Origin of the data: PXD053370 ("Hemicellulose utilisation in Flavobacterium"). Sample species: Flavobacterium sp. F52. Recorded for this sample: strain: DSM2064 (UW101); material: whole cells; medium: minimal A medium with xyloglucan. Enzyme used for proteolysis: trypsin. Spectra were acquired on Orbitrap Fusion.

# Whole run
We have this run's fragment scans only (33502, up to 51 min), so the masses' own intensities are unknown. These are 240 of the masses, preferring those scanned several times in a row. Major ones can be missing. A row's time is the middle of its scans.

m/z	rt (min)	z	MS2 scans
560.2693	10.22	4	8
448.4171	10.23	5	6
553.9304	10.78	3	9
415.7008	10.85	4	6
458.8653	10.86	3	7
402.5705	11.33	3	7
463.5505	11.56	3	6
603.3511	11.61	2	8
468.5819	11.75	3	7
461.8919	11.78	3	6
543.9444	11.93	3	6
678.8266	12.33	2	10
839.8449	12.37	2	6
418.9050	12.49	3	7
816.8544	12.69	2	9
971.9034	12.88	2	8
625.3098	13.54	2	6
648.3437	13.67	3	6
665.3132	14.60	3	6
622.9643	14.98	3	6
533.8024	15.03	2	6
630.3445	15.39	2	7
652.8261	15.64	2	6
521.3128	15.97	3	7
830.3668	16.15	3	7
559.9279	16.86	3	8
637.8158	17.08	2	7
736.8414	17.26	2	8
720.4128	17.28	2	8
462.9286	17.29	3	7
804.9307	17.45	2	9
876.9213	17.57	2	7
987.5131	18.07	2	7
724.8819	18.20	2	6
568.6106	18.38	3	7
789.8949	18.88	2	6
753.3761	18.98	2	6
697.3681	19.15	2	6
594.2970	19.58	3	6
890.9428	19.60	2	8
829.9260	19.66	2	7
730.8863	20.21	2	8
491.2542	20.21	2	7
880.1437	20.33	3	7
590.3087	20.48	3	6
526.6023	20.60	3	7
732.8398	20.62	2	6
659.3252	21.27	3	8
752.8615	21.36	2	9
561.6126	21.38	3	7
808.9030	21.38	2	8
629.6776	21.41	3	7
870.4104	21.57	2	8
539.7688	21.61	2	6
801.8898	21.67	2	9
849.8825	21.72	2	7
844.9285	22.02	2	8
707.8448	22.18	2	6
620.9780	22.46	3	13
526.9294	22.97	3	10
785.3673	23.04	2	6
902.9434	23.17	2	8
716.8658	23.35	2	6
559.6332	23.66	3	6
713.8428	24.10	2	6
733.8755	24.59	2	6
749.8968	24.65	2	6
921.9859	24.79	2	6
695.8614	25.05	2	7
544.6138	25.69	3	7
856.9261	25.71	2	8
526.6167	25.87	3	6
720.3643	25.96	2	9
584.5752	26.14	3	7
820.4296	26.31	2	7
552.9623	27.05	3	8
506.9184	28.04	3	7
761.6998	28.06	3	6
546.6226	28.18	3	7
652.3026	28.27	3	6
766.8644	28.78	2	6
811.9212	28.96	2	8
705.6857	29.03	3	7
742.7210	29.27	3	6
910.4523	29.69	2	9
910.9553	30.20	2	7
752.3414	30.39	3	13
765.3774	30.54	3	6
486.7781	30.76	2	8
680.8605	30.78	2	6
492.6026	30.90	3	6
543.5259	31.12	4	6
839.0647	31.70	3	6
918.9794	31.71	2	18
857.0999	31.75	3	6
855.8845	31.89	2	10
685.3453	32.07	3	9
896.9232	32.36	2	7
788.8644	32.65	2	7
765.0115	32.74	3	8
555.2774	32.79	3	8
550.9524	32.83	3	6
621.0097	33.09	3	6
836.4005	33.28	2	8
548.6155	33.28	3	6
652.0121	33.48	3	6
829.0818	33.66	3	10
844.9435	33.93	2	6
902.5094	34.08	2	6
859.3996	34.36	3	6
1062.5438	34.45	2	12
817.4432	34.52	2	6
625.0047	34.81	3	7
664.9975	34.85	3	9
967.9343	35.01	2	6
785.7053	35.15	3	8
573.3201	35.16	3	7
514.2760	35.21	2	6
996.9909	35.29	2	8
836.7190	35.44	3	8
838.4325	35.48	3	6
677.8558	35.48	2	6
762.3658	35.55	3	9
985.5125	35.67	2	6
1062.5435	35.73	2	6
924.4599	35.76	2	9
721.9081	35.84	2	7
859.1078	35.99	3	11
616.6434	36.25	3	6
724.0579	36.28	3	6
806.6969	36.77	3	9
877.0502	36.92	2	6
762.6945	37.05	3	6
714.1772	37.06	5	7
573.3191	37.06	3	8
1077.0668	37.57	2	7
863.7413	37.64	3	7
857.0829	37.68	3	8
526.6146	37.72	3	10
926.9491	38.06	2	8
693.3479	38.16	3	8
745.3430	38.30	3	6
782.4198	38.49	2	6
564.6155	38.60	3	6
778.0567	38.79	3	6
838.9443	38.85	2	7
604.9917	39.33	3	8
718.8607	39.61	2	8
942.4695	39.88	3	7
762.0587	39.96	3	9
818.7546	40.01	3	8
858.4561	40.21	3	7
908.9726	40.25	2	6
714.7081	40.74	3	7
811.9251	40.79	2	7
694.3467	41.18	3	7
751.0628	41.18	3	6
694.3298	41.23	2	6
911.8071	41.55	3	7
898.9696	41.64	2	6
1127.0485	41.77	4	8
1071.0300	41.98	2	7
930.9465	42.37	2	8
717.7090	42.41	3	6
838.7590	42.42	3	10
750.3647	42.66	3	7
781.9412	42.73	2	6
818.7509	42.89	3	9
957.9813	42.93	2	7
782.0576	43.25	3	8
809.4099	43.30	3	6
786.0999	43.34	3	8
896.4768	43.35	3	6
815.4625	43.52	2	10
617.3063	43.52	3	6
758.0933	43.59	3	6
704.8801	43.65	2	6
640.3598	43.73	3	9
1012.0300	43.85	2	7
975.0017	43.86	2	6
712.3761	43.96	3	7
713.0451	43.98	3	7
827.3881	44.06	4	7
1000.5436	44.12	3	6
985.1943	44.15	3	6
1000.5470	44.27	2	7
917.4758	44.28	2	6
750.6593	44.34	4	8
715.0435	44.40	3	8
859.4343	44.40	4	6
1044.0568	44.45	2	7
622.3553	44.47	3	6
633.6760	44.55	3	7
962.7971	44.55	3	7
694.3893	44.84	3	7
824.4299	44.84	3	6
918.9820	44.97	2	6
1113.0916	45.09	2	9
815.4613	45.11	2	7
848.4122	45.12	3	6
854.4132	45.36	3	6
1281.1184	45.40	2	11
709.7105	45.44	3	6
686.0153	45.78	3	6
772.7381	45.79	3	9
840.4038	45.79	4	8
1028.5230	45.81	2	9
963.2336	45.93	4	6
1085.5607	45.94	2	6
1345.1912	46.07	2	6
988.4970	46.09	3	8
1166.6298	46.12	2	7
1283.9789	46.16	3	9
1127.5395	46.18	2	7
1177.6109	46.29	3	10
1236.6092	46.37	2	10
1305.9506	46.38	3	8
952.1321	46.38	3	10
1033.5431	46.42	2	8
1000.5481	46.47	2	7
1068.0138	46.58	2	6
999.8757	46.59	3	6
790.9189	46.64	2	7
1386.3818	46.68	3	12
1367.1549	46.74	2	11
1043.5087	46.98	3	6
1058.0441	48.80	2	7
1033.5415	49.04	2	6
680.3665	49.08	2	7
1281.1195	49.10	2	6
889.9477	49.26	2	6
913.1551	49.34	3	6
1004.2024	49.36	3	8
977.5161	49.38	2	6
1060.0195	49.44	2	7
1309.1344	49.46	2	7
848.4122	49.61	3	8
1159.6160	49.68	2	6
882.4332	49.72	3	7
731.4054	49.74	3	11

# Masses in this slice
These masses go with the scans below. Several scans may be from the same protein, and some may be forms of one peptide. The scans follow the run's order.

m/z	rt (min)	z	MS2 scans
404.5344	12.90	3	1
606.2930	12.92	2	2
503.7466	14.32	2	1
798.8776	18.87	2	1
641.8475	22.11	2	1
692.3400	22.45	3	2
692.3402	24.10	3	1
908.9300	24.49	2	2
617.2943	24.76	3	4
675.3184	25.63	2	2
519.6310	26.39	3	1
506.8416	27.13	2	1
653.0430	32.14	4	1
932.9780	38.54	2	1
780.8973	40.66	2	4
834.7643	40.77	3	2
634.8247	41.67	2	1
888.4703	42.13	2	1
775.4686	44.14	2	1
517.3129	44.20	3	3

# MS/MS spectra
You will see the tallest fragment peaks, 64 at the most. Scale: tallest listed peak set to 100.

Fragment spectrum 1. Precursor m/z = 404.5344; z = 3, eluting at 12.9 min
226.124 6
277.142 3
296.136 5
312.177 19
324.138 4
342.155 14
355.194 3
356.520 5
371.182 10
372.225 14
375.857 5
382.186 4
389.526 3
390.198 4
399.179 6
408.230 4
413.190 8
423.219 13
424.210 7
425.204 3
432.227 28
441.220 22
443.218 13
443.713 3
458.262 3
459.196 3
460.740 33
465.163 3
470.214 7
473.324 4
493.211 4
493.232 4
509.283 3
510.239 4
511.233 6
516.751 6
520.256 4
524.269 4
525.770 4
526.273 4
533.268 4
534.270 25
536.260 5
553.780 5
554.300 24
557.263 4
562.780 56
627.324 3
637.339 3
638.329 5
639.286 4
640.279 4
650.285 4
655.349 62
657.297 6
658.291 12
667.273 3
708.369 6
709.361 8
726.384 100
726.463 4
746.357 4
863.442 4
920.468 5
ID: SGFGHATLEHR, probability 99%
From: Signal transduction histidine kinase LytS (NU08_1589, A0A444W067, Flavobacterium anhuiense)
Marked peaks: 312.177: y2 | 441.220: y3 | 554.300: y4 | 655.349: y5 | 726.384: y6 | 863.442: y7 | 432.227: y7²⁺ | 920.468: y8 | 460.740: y8²⁺ | 534.270: y9²⁺ | 562.780: y10²⁺ | 658.291: b7 | 637.339: y5-H2O | 638.329: y5-NH3 | 708.369: y6-H2O | 709.361: y6-NH3 | 423.219: y7-H2O²⁺ | 553.780: y10-H2O²⁺ | 640.279: b7-H2O | 510.239: b10-H2O²⁺ | 342.155: int. FGH | 399.179: int. GFGH | 413.190: int. FGHA

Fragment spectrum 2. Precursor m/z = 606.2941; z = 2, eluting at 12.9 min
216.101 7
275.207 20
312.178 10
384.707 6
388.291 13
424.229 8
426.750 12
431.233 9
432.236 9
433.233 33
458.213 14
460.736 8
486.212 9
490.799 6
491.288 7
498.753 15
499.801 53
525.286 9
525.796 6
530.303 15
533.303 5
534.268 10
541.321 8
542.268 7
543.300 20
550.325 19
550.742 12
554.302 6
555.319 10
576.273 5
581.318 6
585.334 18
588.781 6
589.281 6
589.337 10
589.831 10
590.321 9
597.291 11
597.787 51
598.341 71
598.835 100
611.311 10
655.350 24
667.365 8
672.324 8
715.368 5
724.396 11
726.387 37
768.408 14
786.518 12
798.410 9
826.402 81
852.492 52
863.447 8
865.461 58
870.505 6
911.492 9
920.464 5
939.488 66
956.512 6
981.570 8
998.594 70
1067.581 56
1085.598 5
Same neutral mass as scan 1, in a different charge state and at about the same time. The peaks in common include scan 1's y2, y4, y5, y6, y7, y8, y8²⁺ and y9²⁺.
ID: SGFGHATLEHR, probability 90%
From: Signal transduction histidine kinase LytS (NU08_1589, A0A444W067, Flavobacterium anhuiense)
Marked peaks: 312.178: y2 | 554.302: y4 | 655.350: y5 | 726.387: y6 | 863.447: y7 | 920.464: y8 | 460.736: y8²⁺ | 534.268: y9²⁺ | 486.212: b5 | 458.213: a5 | 597.291: parent-H2O²⁺ | 597.787: parent-NH3²⁺
Probable second peptide in the scan: ESMPTHVNAAR (2+), giving 431.233: y4 | 530.303: y5 | 667.365: y6 | 768.408: y7 | 865.461: y8

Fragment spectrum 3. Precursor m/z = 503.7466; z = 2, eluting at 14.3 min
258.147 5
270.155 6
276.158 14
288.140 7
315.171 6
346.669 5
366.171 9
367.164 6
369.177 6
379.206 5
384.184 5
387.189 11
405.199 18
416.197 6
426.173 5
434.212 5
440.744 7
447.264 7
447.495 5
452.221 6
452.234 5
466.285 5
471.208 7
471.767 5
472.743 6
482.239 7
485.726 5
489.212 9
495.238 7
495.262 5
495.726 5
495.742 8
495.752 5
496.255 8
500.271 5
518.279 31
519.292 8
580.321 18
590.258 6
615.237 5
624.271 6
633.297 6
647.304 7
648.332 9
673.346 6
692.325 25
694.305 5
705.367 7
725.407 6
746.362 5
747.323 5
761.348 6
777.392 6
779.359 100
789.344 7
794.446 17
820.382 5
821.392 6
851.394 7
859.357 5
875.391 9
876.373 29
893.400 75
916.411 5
ID: LNTC(cam)LEEK, probability 90%
From: Chemotaxis protein MotB (motB, A0A1G5FXW6, Flavobacterium anhuiense)
Marked peaks: 276.158: y2 | 405.199: y3 | 518.279: y4 | 779.359: y6 | 893.400: y7 | 489.212: b4 | 258.147: y2-H2O | 387.189: y3-H2O | 500.271: y4-H2O | 761.348: y6-H2O | 875.391: y7-H2O | 876.373: y7-NH3 | 471.208: b4-H2O | 495.238: parent-NH3²⁺ | 495.742: parent-NH3²⁺ isotope

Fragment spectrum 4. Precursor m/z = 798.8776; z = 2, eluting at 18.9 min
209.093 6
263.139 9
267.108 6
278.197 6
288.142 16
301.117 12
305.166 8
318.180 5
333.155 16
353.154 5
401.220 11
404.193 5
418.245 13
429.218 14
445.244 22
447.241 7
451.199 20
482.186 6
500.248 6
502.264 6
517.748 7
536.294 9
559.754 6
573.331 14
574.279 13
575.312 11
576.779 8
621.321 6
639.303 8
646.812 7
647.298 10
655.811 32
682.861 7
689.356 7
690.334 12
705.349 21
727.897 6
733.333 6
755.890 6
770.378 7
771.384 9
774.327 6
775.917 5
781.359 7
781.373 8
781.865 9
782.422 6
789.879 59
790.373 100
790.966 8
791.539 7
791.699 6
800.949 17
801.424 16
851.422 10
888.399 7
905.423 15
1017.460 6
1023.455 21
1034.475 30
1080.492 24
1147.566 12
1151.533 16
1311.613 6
ID: QGFIAGGDYDKPNSK, probability 90%
Marked peaks: 445.244: y4 | 573.331: y5 | 851.422: y7 | 1023.455: y9 | 1080.492: y10 | 1151.533: y11 | 333.155: b3 | 576.779: b11²⁺ | 429.218: b4-NH3 | 500.248: b5-NH3 | 305.166: a3 | 789.879: parent-H2O²⁺ | 790.373: parent-NH3²⁺ | 318.180: int. GFI

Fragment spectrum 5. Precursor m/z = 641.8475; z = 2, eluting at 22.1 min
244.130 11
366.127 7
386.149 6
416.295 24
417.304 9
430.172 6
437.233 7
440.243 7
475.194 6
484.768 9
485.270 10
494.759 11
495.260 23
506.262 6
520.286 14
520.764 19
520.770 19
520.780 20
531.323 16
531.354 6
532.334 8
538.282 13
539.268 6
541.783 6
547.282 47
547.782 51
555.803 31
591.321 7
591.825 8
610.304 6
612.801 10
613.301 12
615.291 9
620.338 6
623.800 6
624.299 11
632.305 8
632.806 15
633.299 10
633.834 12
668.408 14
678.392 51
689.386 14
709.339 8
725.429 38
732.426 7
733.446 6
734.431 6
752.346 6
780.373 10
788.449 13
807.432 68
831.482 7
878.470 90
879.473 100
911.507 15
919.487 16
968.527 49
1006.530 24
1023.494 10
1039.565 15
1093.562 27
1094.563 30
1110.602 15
ID: TAAAGWGHTVALK, probability 99%
Marked peaks: 531.354: y5 | 668.408: y6 | 725.429: y7 | 911.507: y8 | 968.527: y9 | 484.768: y9²⁺ | 1039.565: y10 | 520.286: y10²⁺ | 1110.602: y11 | 555.803: y11²⁺ | 591.321: y12²⁺ | 244.130: b3 | 615.291: b7 | 752.346: b8 | 1023.494: b11 | 485.270: y9²⁺ isotope | 591.825: y12²⁺ isotope
Probable second peptide in the scan: GMSQAEFDKLR (2+), giving 416.295: y3 | 475.194: b5 | 531.323: y4 | 678.392: y5 | 807.432: y6 | 878.470: y7 | 1006.530: y8 | 1093.562: y9

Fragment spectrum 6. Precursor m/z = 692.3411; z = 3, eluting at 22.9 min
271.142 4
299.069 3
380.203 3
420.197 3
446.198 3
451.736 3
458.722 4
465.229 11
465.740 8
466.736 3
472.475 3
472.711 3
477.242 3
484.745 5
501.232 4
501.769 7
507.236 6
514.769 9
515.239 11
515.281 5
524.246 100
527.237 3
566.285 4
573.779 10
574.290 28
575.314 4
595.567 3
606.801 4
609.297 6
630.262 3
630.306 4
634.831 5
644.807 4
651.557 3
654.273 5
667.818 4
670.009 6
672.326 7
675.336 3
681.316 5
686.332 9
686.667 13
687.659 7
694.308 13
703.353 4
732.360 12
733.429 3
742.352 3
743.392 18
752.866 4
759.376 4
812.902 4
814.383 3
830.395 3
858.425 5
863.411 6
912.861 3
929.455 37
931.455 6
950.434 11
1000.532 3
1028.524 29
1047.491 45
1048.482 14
ID: ITKDDAVNAVPSMGTPTGGSR picked at isotope +1, probability 90%
Marked peaks: 477.242: y5 | 574.290: y6 | 675.336: y7 | 732.360: y8 | 863.411: y9 | 950.434: y10 | 1047.491: y11 | 524.246: y11²⁺ | 573.779: y12²⁺ | 609.297: y13²⁺ | 743.392: b7 | 515.239: y11-H2O²⁺ | 742.352: b15-NH3²⁺ | 686.332: parent-NH3³⁺ | 686.667: parent-NH3³⁺ isotope

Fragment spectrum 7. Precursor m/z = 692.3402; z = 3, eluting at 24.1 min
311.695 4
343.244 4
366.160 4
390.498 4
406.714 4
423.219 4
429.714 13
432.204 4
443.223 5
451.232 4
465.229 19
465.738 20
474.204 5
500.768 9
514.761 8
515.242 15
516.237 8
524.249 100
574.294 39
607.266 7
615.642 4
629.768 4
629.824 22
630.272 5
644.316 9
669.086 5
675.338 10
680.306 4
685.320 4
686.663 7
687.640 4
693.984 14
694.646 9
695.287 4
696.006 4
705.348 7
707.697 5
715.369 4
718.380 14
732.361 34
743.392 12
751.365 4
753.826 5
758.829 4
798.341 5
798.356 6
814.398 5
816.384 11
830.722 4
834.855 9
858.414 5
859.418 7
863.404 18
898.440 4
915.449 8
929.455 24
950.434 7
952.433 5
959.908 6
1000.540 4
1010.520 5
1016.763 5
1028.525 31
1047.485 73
ID: ITKDDAVNAVPSMGTPTGGSR picked at isotope +1, probability 90%
Marked peaks: 574.294: y6 | 675.338: y7 | 732.361: y8 | 863.404: y9 | 432.204: y9²⁺ | 950.434: y10 | 1047.485: y11 | 524.249: y11²⁺ | 751.365: y16²⁺ | 644.316: b6 | 743.392: b7 | 515.242: y11-H2O²⁺ | 1010.520: b10-NH3 | 898.440: b19-NH3²⁺ | 474.204: int. PSMGT

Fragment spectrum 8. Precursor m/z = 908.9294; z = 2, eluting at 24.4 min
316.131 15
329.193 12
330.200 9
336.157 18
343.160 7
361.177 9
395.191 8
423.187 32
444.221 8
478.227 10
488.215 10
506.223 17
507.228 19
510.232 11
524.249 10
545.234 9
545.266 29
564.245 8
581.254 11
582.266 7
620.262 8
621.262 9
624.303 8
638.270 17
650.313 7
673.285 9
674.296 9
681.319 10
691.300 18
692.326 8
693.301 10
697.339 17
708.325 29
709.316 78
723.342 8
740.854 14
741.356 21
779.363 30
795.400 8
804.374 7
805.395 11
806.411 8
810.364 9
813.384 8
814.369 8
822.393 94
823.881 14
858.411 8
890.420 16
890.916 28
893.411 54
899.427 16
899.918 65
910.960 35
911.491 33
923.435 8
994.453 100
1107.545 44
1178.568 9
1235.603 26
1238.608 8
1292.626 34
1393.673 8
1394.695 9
ID: unassigned
Several fragments fit a peptide of similar m/z: TAYSTGGAITNAYTNGPR (2+), giving 329.193: y3 | 336.157: b3 | 423.187: b4 | 581.254: b6 | 709.316: b8

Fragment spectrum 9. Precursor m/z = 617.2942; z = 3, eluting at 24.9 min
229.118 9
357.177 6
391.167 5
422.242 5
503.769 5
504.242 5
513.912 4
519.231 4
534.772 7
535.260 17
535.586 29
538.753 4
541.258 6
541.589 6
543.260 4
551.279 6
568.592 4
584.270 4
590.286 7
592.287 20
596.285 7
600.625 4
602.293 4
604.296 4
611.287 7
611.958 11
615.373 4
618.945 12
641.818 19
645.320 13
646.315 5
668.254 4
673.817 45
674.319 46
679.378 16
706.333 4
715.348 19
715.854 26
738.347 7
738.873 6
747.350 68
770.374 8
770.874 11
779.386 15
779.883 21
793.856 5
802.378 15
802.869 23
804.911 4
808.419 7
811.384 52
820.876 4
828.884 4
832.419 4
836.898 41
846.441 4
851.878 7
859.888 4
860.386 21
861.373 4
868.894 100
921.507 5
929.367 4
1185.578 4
ID: IDQFYDM(ox)IEKEM(ox)KK, probability 99%
From: Chemotaxis protein MotB (motB, A0A1G5FXW6, Flavobacterium anhuiense)
Marked peaks: 422.242: y3 | 551.279: y4 | 679.378: y5 | 808.419: y6 | 921.507: y7 | 534.772: y8²⁺ | 592.287: y9²⁺ | 673.817: y10²⁺ | 747.350: y11²⁺ | 811.384: y12²⁺ | 541.258: y12³⁺ | 868.894: y13²⁺ | 229.118: b2 | 357.177: b3 | 504.242: b4 | 929.367: b7 | 641.818: y10-CH4SO²⁺ | 715.348: y11-CH4SO²⁺ | 738.347: y11-H2O²⁺ | 779.386: y12-CH4SO²⁺ | 802.378: y12-H2O²⁺ | 802.869: y12-NH3²⁺ | 836.898: y13-CH4SO²⁺ | 859.888: y13-H2O²⁺ | 860.386: y13-NH3²⁺ | 611.287: parent-H2O³⁺ | 541.589: y12³⁺ isotope | 674.319: y10²⁺ isotope | 715.854: y11-CH4SO²⁺ isotope | 779.883: y12-CH4SO²⁺ isotope

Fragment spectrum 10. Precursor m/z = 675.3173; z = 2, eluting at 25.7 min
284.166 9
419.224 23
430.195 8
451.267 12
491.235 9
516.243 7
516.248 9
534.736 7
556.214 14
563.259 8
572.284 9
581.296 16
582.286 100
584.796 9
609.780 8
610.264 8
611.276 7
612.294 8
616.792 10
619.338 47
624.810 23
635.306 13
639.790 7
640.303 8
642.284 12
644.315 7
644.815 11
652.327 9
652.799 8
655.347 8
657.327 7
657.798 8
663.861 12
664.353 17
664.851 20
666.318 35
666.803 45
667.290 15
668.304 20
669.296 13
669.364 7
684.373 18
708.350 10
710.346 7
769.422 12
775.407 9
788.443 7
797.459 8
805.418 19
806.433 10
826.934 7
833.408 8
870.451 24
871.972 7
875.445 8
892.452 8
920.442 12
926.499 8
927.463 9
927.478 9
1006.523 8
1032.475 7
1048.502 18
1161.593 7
ID: LDDNSWSISNAK, probability 90%
From: M61 glycyl aminopeptidase (BB050_00290, A0AAC9CYN4, Flavobacterium anhuiense)
Marked peaks: 419.224: y4 | 619.338: y6 | 805.418: y7 | 892.452: y8 | 609.780: y11-H2O²⁺ | 610.264: y11-NH3²⁺ | 666.318: parent-H2O²⁺ | 666.803: parent-NH3²⁺

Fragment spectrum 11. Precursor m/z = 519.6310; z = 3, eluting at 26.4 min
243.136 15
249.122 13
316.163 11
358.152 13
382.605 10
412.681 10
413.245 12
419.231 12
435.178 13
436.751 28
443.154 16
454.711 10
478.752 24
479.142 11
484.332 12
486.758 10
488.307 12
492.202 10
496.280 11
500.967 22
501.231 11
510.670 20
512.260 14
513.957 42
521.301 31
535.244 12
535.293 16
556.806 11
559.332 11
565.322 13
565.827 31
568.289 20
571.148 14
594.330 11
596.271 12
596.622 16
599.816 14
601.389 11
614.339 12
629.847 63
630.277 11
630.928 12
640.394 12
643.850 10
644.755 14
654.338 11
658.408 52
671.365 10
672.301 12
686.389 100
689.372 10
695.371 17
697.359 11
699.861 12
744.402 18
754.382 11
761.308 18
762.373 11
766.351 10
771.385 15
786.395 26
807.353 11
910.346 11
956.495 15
ID: GKLEKDDLGLIEVK, probability 99%
From: DEAD/DEAH box helicase (NU08_3871, A0A444VTZ8, Flavobacterium anhuiense)
Marked peaks: 488.307: y4 | 601.389: y5 | 658.408: y6 | 565.322: y10²⁺ | 629.847: y11²⁺ | 686.389: y12²⁺ | 671.365: b6 | 786.395: b7 | 956.495: b9 | 478.752: b9²⁺ | 535.293: b10²⁺ | 640.394: y6-H2O | 556.806: y10-NH3²⁺ | 654.338: b6-NH3 | 513.957: parent-NH3³⁺

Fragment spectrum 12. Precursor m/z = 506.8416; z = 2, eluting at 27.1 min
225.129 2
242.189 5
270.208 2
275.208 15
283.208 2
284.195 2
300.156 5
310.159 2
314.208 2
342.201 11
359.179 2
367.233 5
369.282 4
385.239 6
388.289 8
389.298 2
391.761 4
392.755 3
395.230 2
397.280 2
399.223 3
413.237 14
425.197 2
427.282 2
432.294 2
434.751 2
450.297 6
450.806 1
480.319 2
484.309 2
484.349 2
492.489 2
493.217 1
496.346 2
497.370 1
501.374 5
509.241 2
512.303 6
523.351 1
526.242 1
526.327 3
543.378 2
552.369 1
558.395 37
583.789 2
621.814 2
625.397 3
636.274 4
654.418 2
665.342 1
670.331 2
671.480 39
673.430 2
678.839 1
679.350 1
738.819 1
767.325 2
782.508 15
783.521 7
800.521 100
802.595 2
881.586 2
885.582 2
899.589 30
ID: LVELGLIKK, probability 85%; or LVELGLLKK, probability 15%
The sequence fits with Ile and with Leu.
From: 2OG-Fe(II) oxygenase (NU08_2252, A0A444VYT6, Flavobacterium anhuiense)
Marked peaks for the first candidate: 275.208: y2 | 388.289: y3 | 501.374: y4 | 558.395: y5 | 671.480: y6 | 800.521: y7 | 899.589: y8 | 450.297: y8²⁺ | 342.201: b3 | 512.303: b5 | 484.349: y4-NH3 | 782.508: y7-H2O | 391.761: y7-H2O²⁺ | 881.586: y8-H2O | 314.208: a3 | 484.309: a5 | 284.195: int. LGL | 300.156: int. ELG | 397.280: int. LGLI | 399.223: int. VELG | 413.237: int. ELGL

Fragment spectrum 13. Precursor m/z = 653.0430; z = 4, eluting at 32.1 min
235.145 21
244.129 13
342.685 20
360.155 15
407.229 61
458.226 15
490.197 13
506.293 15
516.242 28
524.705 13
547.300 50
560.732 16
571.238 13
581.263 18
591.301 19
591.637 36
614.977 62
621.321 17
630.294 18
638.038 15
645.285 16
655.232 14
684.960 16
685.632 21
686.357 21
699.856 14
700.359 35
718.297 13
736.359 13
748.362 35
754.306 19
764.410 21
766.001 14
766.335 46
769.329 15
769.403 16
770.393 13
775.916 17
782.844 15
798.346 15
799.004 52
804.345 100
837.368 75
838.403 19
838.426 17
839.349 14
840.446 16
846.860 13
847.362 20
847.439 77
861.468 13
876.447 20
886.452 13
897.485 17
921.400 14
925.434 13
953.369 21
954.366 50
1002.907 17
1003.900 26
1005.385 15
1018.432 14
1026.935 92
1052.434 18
ID: VVNDKPDFEC(cam)M(ox)VEGHTDNVPYK, probability 90%
From: Chemotaxis protein MotB (motB, A0A1G5FXW6, Flavobacterium anhuiense)
Marked peaks: 407.229: y3 | 506.293: y4 | 921.400: y15²⁺ | 766.335: y19³⁺ | 804.345: y20³⁺ | 837.368: y21³⁺ | 458.226: b8²⁺ | 1052.434: b18²⁺ | 839.349: y14-NH3²⁺ | 1018.432: y17-H2O²⁺ | 360.155: int. PDF

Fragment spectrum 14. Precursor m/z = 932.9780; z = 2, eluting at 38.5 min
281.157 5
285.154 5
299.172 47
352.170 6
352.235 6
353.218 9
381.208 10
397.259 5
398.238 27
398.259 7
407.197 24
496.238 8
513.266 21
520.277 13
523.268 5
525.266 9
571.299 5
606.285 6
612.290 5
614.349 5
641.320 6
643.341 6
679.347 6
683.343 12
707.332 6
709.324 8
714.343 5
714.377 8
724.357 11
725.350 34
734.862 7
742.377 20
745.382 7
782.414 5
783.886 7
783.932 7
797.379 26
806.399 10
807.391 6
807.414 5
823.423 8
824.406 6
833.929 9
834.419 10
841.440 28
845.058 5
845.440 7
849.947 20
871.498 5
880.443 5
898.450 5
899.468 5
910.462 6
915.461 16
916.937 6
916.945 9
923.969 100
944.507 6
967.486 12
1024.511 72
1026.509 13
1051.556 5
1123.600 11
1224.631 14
ID: QAVVDQTVGGINYLMEK, probability 99%
Marked peaks: 407.197: y3 | 520.277: y4 | 683.343: y5 | 797.379: y6 | 910.462: y7 | 967.486: y8 | 1024.511: y9 | 1123.600: y10 | 1224.631: y11 | 783.886: y14²⁺ | 299.172: b3 | 398.238: b4 | 513.266: b5 | 641.320: b6 | 742.377: b7 | 841.440: b8 | 898.450: b9 | 281.157: b3-H2O | 381.208: b4-NH3 | 496.238: b5-NH3 | 724.357: b7-H2O | 725.350: b7-NH3 | 823.423: b8-H2O | 824.406: b8-NH3 | 880.443: b9-H2O | 1051.556: b11-NH3 | 714.377: a7 | 923.969: parent-H2O²⁺ | 285.154: int. GIN

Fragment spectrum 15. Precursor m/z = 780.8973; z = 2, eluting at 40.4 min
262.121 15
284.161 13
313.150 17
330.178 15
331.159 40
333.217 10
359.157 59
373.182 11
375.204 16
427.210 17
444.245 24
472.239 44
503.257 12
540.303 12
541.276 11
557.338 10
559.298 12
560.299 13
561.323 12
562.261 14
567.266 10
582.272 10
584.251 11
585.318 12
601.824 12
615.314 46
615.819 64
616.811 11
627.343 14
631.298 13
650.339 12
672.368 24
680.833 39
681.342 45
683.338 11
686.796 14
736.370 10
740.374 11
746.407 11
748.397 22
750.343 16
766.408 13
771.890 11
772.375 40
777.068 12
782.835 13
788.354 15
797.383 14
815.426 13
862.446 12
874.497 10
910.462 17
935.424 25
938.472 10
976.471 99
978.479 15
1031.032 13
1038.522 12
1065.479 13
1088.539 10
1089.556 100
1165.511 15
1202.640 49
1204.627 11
ID: FNIFQLNQTYSGK picked at isotope +1, probability 80%
Marked peaks: 683.338: y6 | 797.383: y7 | 910.462: y8 | 1038.522: y9 | 262.121: b2 | 375.204: b3 | 650.339: b5 | 1088.539: b9-H2O | 1089.556: b9-NH3 | 771.890: parent-NH3²⁺
Probable second peptide in the scan: SNGVILDNWDLSVK (2+), giving 333.217: y3 | 561.323: y5 | 976.471: y8 | 1202.640: y10

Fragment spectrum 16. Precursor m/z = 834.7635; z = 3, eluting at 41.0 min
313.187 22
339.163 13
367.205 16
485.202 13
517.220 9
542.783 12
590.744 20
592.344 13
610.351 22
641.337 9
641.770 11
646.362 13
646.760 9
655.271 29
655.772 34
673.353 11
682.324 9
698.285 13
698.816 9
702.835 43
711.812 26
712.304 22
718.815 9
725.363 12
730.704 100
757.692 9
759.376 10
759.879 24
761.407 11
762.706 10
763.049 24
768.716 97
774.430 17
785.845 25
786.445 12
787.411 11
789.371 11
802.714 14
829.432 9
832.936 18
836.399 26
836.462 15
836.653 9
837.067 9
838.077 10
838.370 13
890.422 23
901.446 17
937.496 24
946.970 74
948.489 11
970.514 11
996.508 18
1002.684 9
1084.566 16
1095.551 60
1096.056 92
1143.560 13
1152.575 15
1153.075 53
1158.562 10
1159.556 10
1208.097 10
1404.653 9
ID: VVNPTVLDFIPEEEEKANLSMK, probability 90%
From: a variant or close relative of DEAD/DEAH box helicase (NU08_3871, A0A444VTZ8, Flavobacterium anhuiense)
Marked peaks: 1404.653: y12 | 702.835: y12²⁺ | 759.376: y13²⁺ | 890.422: y15²⁺ | 946.970: y16²⁺ | 996.508: y17²⁺ | 1095.551: y19²⁺ | 730.704: y19³⁺ | 1152.575: y20²⁺ | 768.716: y20³⁺ | 313.187: b3 | 610.351: b6 | 774.430: y7-NH3 | 1143.560: y20-H2O²⁺ | 592.344: b6-H2O | 673.353: int. PTVLDF | 1096.056: y19²⁺ isotope

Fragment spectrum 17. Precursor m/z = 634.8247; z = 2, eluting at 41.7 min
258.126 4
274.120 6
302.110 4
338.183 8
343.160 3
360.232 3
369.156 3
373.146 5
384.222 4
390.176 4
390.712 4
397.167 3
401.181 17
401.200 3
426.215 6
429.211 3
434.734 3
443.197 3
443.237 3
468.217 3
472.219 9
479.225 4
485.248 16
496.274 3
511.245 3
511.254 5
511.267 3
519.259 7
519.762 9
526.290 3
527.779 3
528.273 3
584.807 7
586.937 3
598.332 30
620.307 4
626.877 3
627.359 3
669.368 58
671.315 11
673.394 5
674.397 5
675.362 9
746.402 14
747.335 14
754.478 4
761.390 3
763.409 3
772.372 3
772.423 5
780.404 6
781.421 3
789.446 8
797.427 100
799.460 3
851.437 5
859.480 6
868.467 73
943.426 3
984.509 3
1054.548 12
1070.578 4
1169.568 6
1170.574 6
ID: VDWAQAIFYR, probability 99%
From: Uroporphyrinogen-III synthase (BB050_01962, A0A1G5K631, Flavobacterium anhuiense)
Marked peaks: 338.183: y2 | 485.248: y3 | 598.332: y4 | 669.368: y5 | 797.427: y6 | 868.467: y7 | 434.734: y7²⁺ | 1054.548: y8 | 527.779: y8²⁺ | 1169.568: y9 | 401.181: b3 | 472.219: b4 | 671.315: b6 | 468.217: y3-NH3 | 780.404: y6-NH3 | 390.712: y6-NH3²⁺ | 851.437: y7-NH3 | 519.259: y8-NH3²⁺ | 258.126: int. WA | 384.222: int. AQAI | 1170.574: y9 isotope

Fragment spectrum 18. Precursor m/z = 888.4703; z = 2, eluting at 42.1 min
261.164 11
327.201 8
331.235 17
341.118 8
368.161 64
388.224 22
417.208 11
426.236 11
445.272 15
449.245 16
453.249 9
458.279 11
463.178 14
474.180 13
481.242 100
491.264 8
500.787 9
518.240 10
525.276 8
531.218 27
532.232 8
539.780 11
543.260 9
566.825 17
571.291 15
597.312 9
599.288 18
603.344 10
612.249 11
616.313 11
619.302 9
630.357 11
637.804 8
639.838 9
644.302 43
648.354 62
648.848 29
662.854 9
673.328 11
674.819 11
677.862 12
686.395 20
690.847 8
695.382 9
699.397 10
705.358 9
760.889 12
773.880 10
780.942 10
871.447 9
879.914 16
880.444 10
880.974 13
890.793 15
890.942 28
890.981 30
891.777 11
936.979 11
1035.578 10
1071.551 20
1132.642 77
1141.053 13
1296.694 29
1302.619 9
ID: GYFIYPSQLYVNIAK, probability 90%
Marked peaks: 331.235: y3 | 445.272: y4 | 1035.578: y9 | 1132.642: y10 | 566.825: y10²⁺ | 648.354: y11²⁺ | 368.161: b3 | 481.242: b4 | 644.302: b5 | 639.838: y11-NH3²⁺ | 453.249: a4 | 616.313: a5 | 327.201: int. VNI | 426.236: int. PSQL

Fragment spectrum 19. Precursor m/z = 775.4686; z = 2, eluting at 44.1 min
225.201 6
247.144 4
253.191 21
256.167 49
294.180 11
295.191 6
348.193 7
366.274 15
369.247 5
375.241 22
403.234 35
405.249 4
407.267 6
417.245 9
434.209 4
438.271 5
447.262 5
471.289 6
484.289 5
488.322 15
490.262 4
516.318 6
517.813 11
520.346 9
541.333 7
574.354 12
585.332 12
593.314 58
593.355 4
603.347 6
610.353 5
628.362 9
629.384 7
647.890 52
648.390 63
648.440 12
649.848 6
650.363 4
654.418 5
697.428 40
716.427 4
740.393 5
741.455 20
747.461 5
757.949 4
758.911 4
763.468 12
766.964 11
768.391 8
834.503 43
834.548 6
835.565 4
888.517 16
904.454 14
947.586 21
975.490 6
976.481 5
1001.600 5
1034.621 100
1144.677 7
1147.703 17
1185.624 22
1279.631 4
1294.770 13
ID: GVVFISIADKLLFK, probability 99%
From: Chemotaxis protein MotB (motB, A0A1G5FXW6, Flavobacterium anhuiense)
Marked peaks: 294.180: y2 | 407.267: y3 | 520.346: y4 | 648.440: y5 | 763.468: y6 | 834.503: y7 | 947.586: y8 | 1034.621: y9 | 517.813: y9²⁺ | 1147.703: y10 | 574.354: y10²⁺ | 1294.770: y11 | 647.890: y11²⁺ | 697.428: y12²⁺ | 256.167: b3 | 403.234: b4 | 516.318: b5 | 603.347: b6 | 716.427: b7 | 585.332: b6-H2O | 488.322: a5 | 766.964: parent-NH3²⁺ | 247.144: int. VF | 348.193: int. FIS | 648.390: y11²⁺ isotope

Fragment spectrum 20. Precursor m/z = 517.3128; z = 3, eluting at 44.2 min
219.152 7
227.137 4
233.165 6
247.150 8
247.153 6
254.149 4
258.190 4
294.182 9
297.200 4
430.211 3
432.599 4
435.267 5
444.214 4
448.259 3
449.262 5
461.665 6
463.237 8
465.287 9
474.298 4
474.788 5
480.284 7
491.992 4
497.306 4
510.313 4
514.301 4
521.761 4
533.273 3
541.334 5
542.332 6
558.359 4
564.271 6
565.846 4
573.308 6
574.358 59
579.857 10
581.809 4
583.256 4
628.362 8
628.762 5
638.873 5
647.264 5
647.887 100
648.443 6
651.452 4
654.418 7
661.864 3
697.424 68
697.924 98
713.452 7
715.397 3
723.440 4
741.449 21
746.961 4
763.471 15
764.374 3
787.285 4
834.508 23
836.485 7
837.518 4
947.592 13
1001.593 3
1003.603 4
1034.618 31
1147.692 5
Same neutral mass as scan 19, in a different charge state and at about the same time. Shared peaks include scan 19's y5, y6, y7, y8, y9, y10²⁺, y11²⁺ and y12²⁺.
ID: GVVFISIADKLLFK, probability 99%
From: Chemotaxis protein MotB (motB, A0A1G5FXW6, Flavobacterium anhuiense)
Marked peaks: 294.182: y2 | 648.443: y5 | 763.471: y6 | 834.508: y7 | 947.592: y8 | 474.298: y8²⁺ | 1034.618: y9 | 574.358: y10²⁺ | 647.887: y11²⁺ | 697.424: y12²⁺ | 746.961: y13²⁺ | 465.287: y8-H2O²⁺ | 565.846: y10-NH3²⁺ | 697.924: y12²⁺ isotope

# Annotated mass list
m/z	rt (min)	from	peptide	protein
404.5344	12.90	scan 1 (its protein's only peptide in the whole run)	SGFGHATLEHR	Signal transduction histidine kinase LytS (A0A444W067) (rests on one peptide)
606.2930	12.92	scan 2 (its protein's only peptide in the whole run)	SGFGHATLEHR	Signal transduction histidine kinase LytS (A0A444W067) (rests on one peptide)
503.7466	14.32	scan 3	LNTC(cam)LEEK	motB
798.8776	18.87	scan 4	QGFIAGGDYDKPNSK	-
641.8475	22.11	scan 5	TAAAGWGHTVALK	-
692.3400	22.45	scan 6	ITKDDAVNAVPSMGTPTGGSR picked at isotope +1	-
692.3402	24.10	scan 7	ITKDDAVNAVPSMGTPTGGSR picked at isotope +1	-
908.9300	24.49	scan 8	unknown	-
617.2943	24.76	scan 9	IDQFYDM(ox)IEKEM(ox)KK	motB
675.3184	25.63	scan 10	LDDNSWSISNAK	M61 glycyl aminopeptidase (A0AAC9CYN4)
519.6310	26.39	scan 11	GKLEKDDLGLIEVK	DEAD/DEAH box helicase (A0A444VTZ8)
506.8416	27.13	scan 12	LVELGLIKK	2OG-Fe(II) oxygenase (A0A444VYT6)
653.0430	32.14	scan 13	VVNDKPDFEC(cam)M(ox)VEGHTDNVPYK	motB
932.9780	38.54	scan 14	QAVVDQTVGGINYLMEK	-
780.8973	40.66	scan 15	FNIFQLNQTYSGK picked at isotope +1 (uncertain)	-
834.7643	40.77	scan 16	VVNPTVLDFIPEEEEKANLSMK	a variant or close relative of DEAD/DEAH box helicase (A0A444VTZ8)
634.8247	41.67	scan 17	VDWAQAIFYR	Uroporphyrinogen-III synthase (A0A1G5K631)
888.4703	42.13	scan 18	GYFIYPSQLYVNIAK	-
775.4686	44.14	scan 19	GVVFISIADKLLFK	motB
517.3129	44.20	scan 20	GVVFISIADKLLFK	motB

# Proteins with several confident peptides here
- Scans 3, 9, 13, 19 and 20: 4 peptides of Chemotaxis protein MotB (motB, A0A1G5FXW6, Flavobacterium anhuiense). These scans cover residues 44-51, 139-152, 172-193 and 261-274 of its 277 residues.
- Scans 11 and 16: 2 peptides of DEAD/DEAH box helicase (NU08_3871, A0A444VTZ8, Flavobacterium anhuiense) or of its close relatives.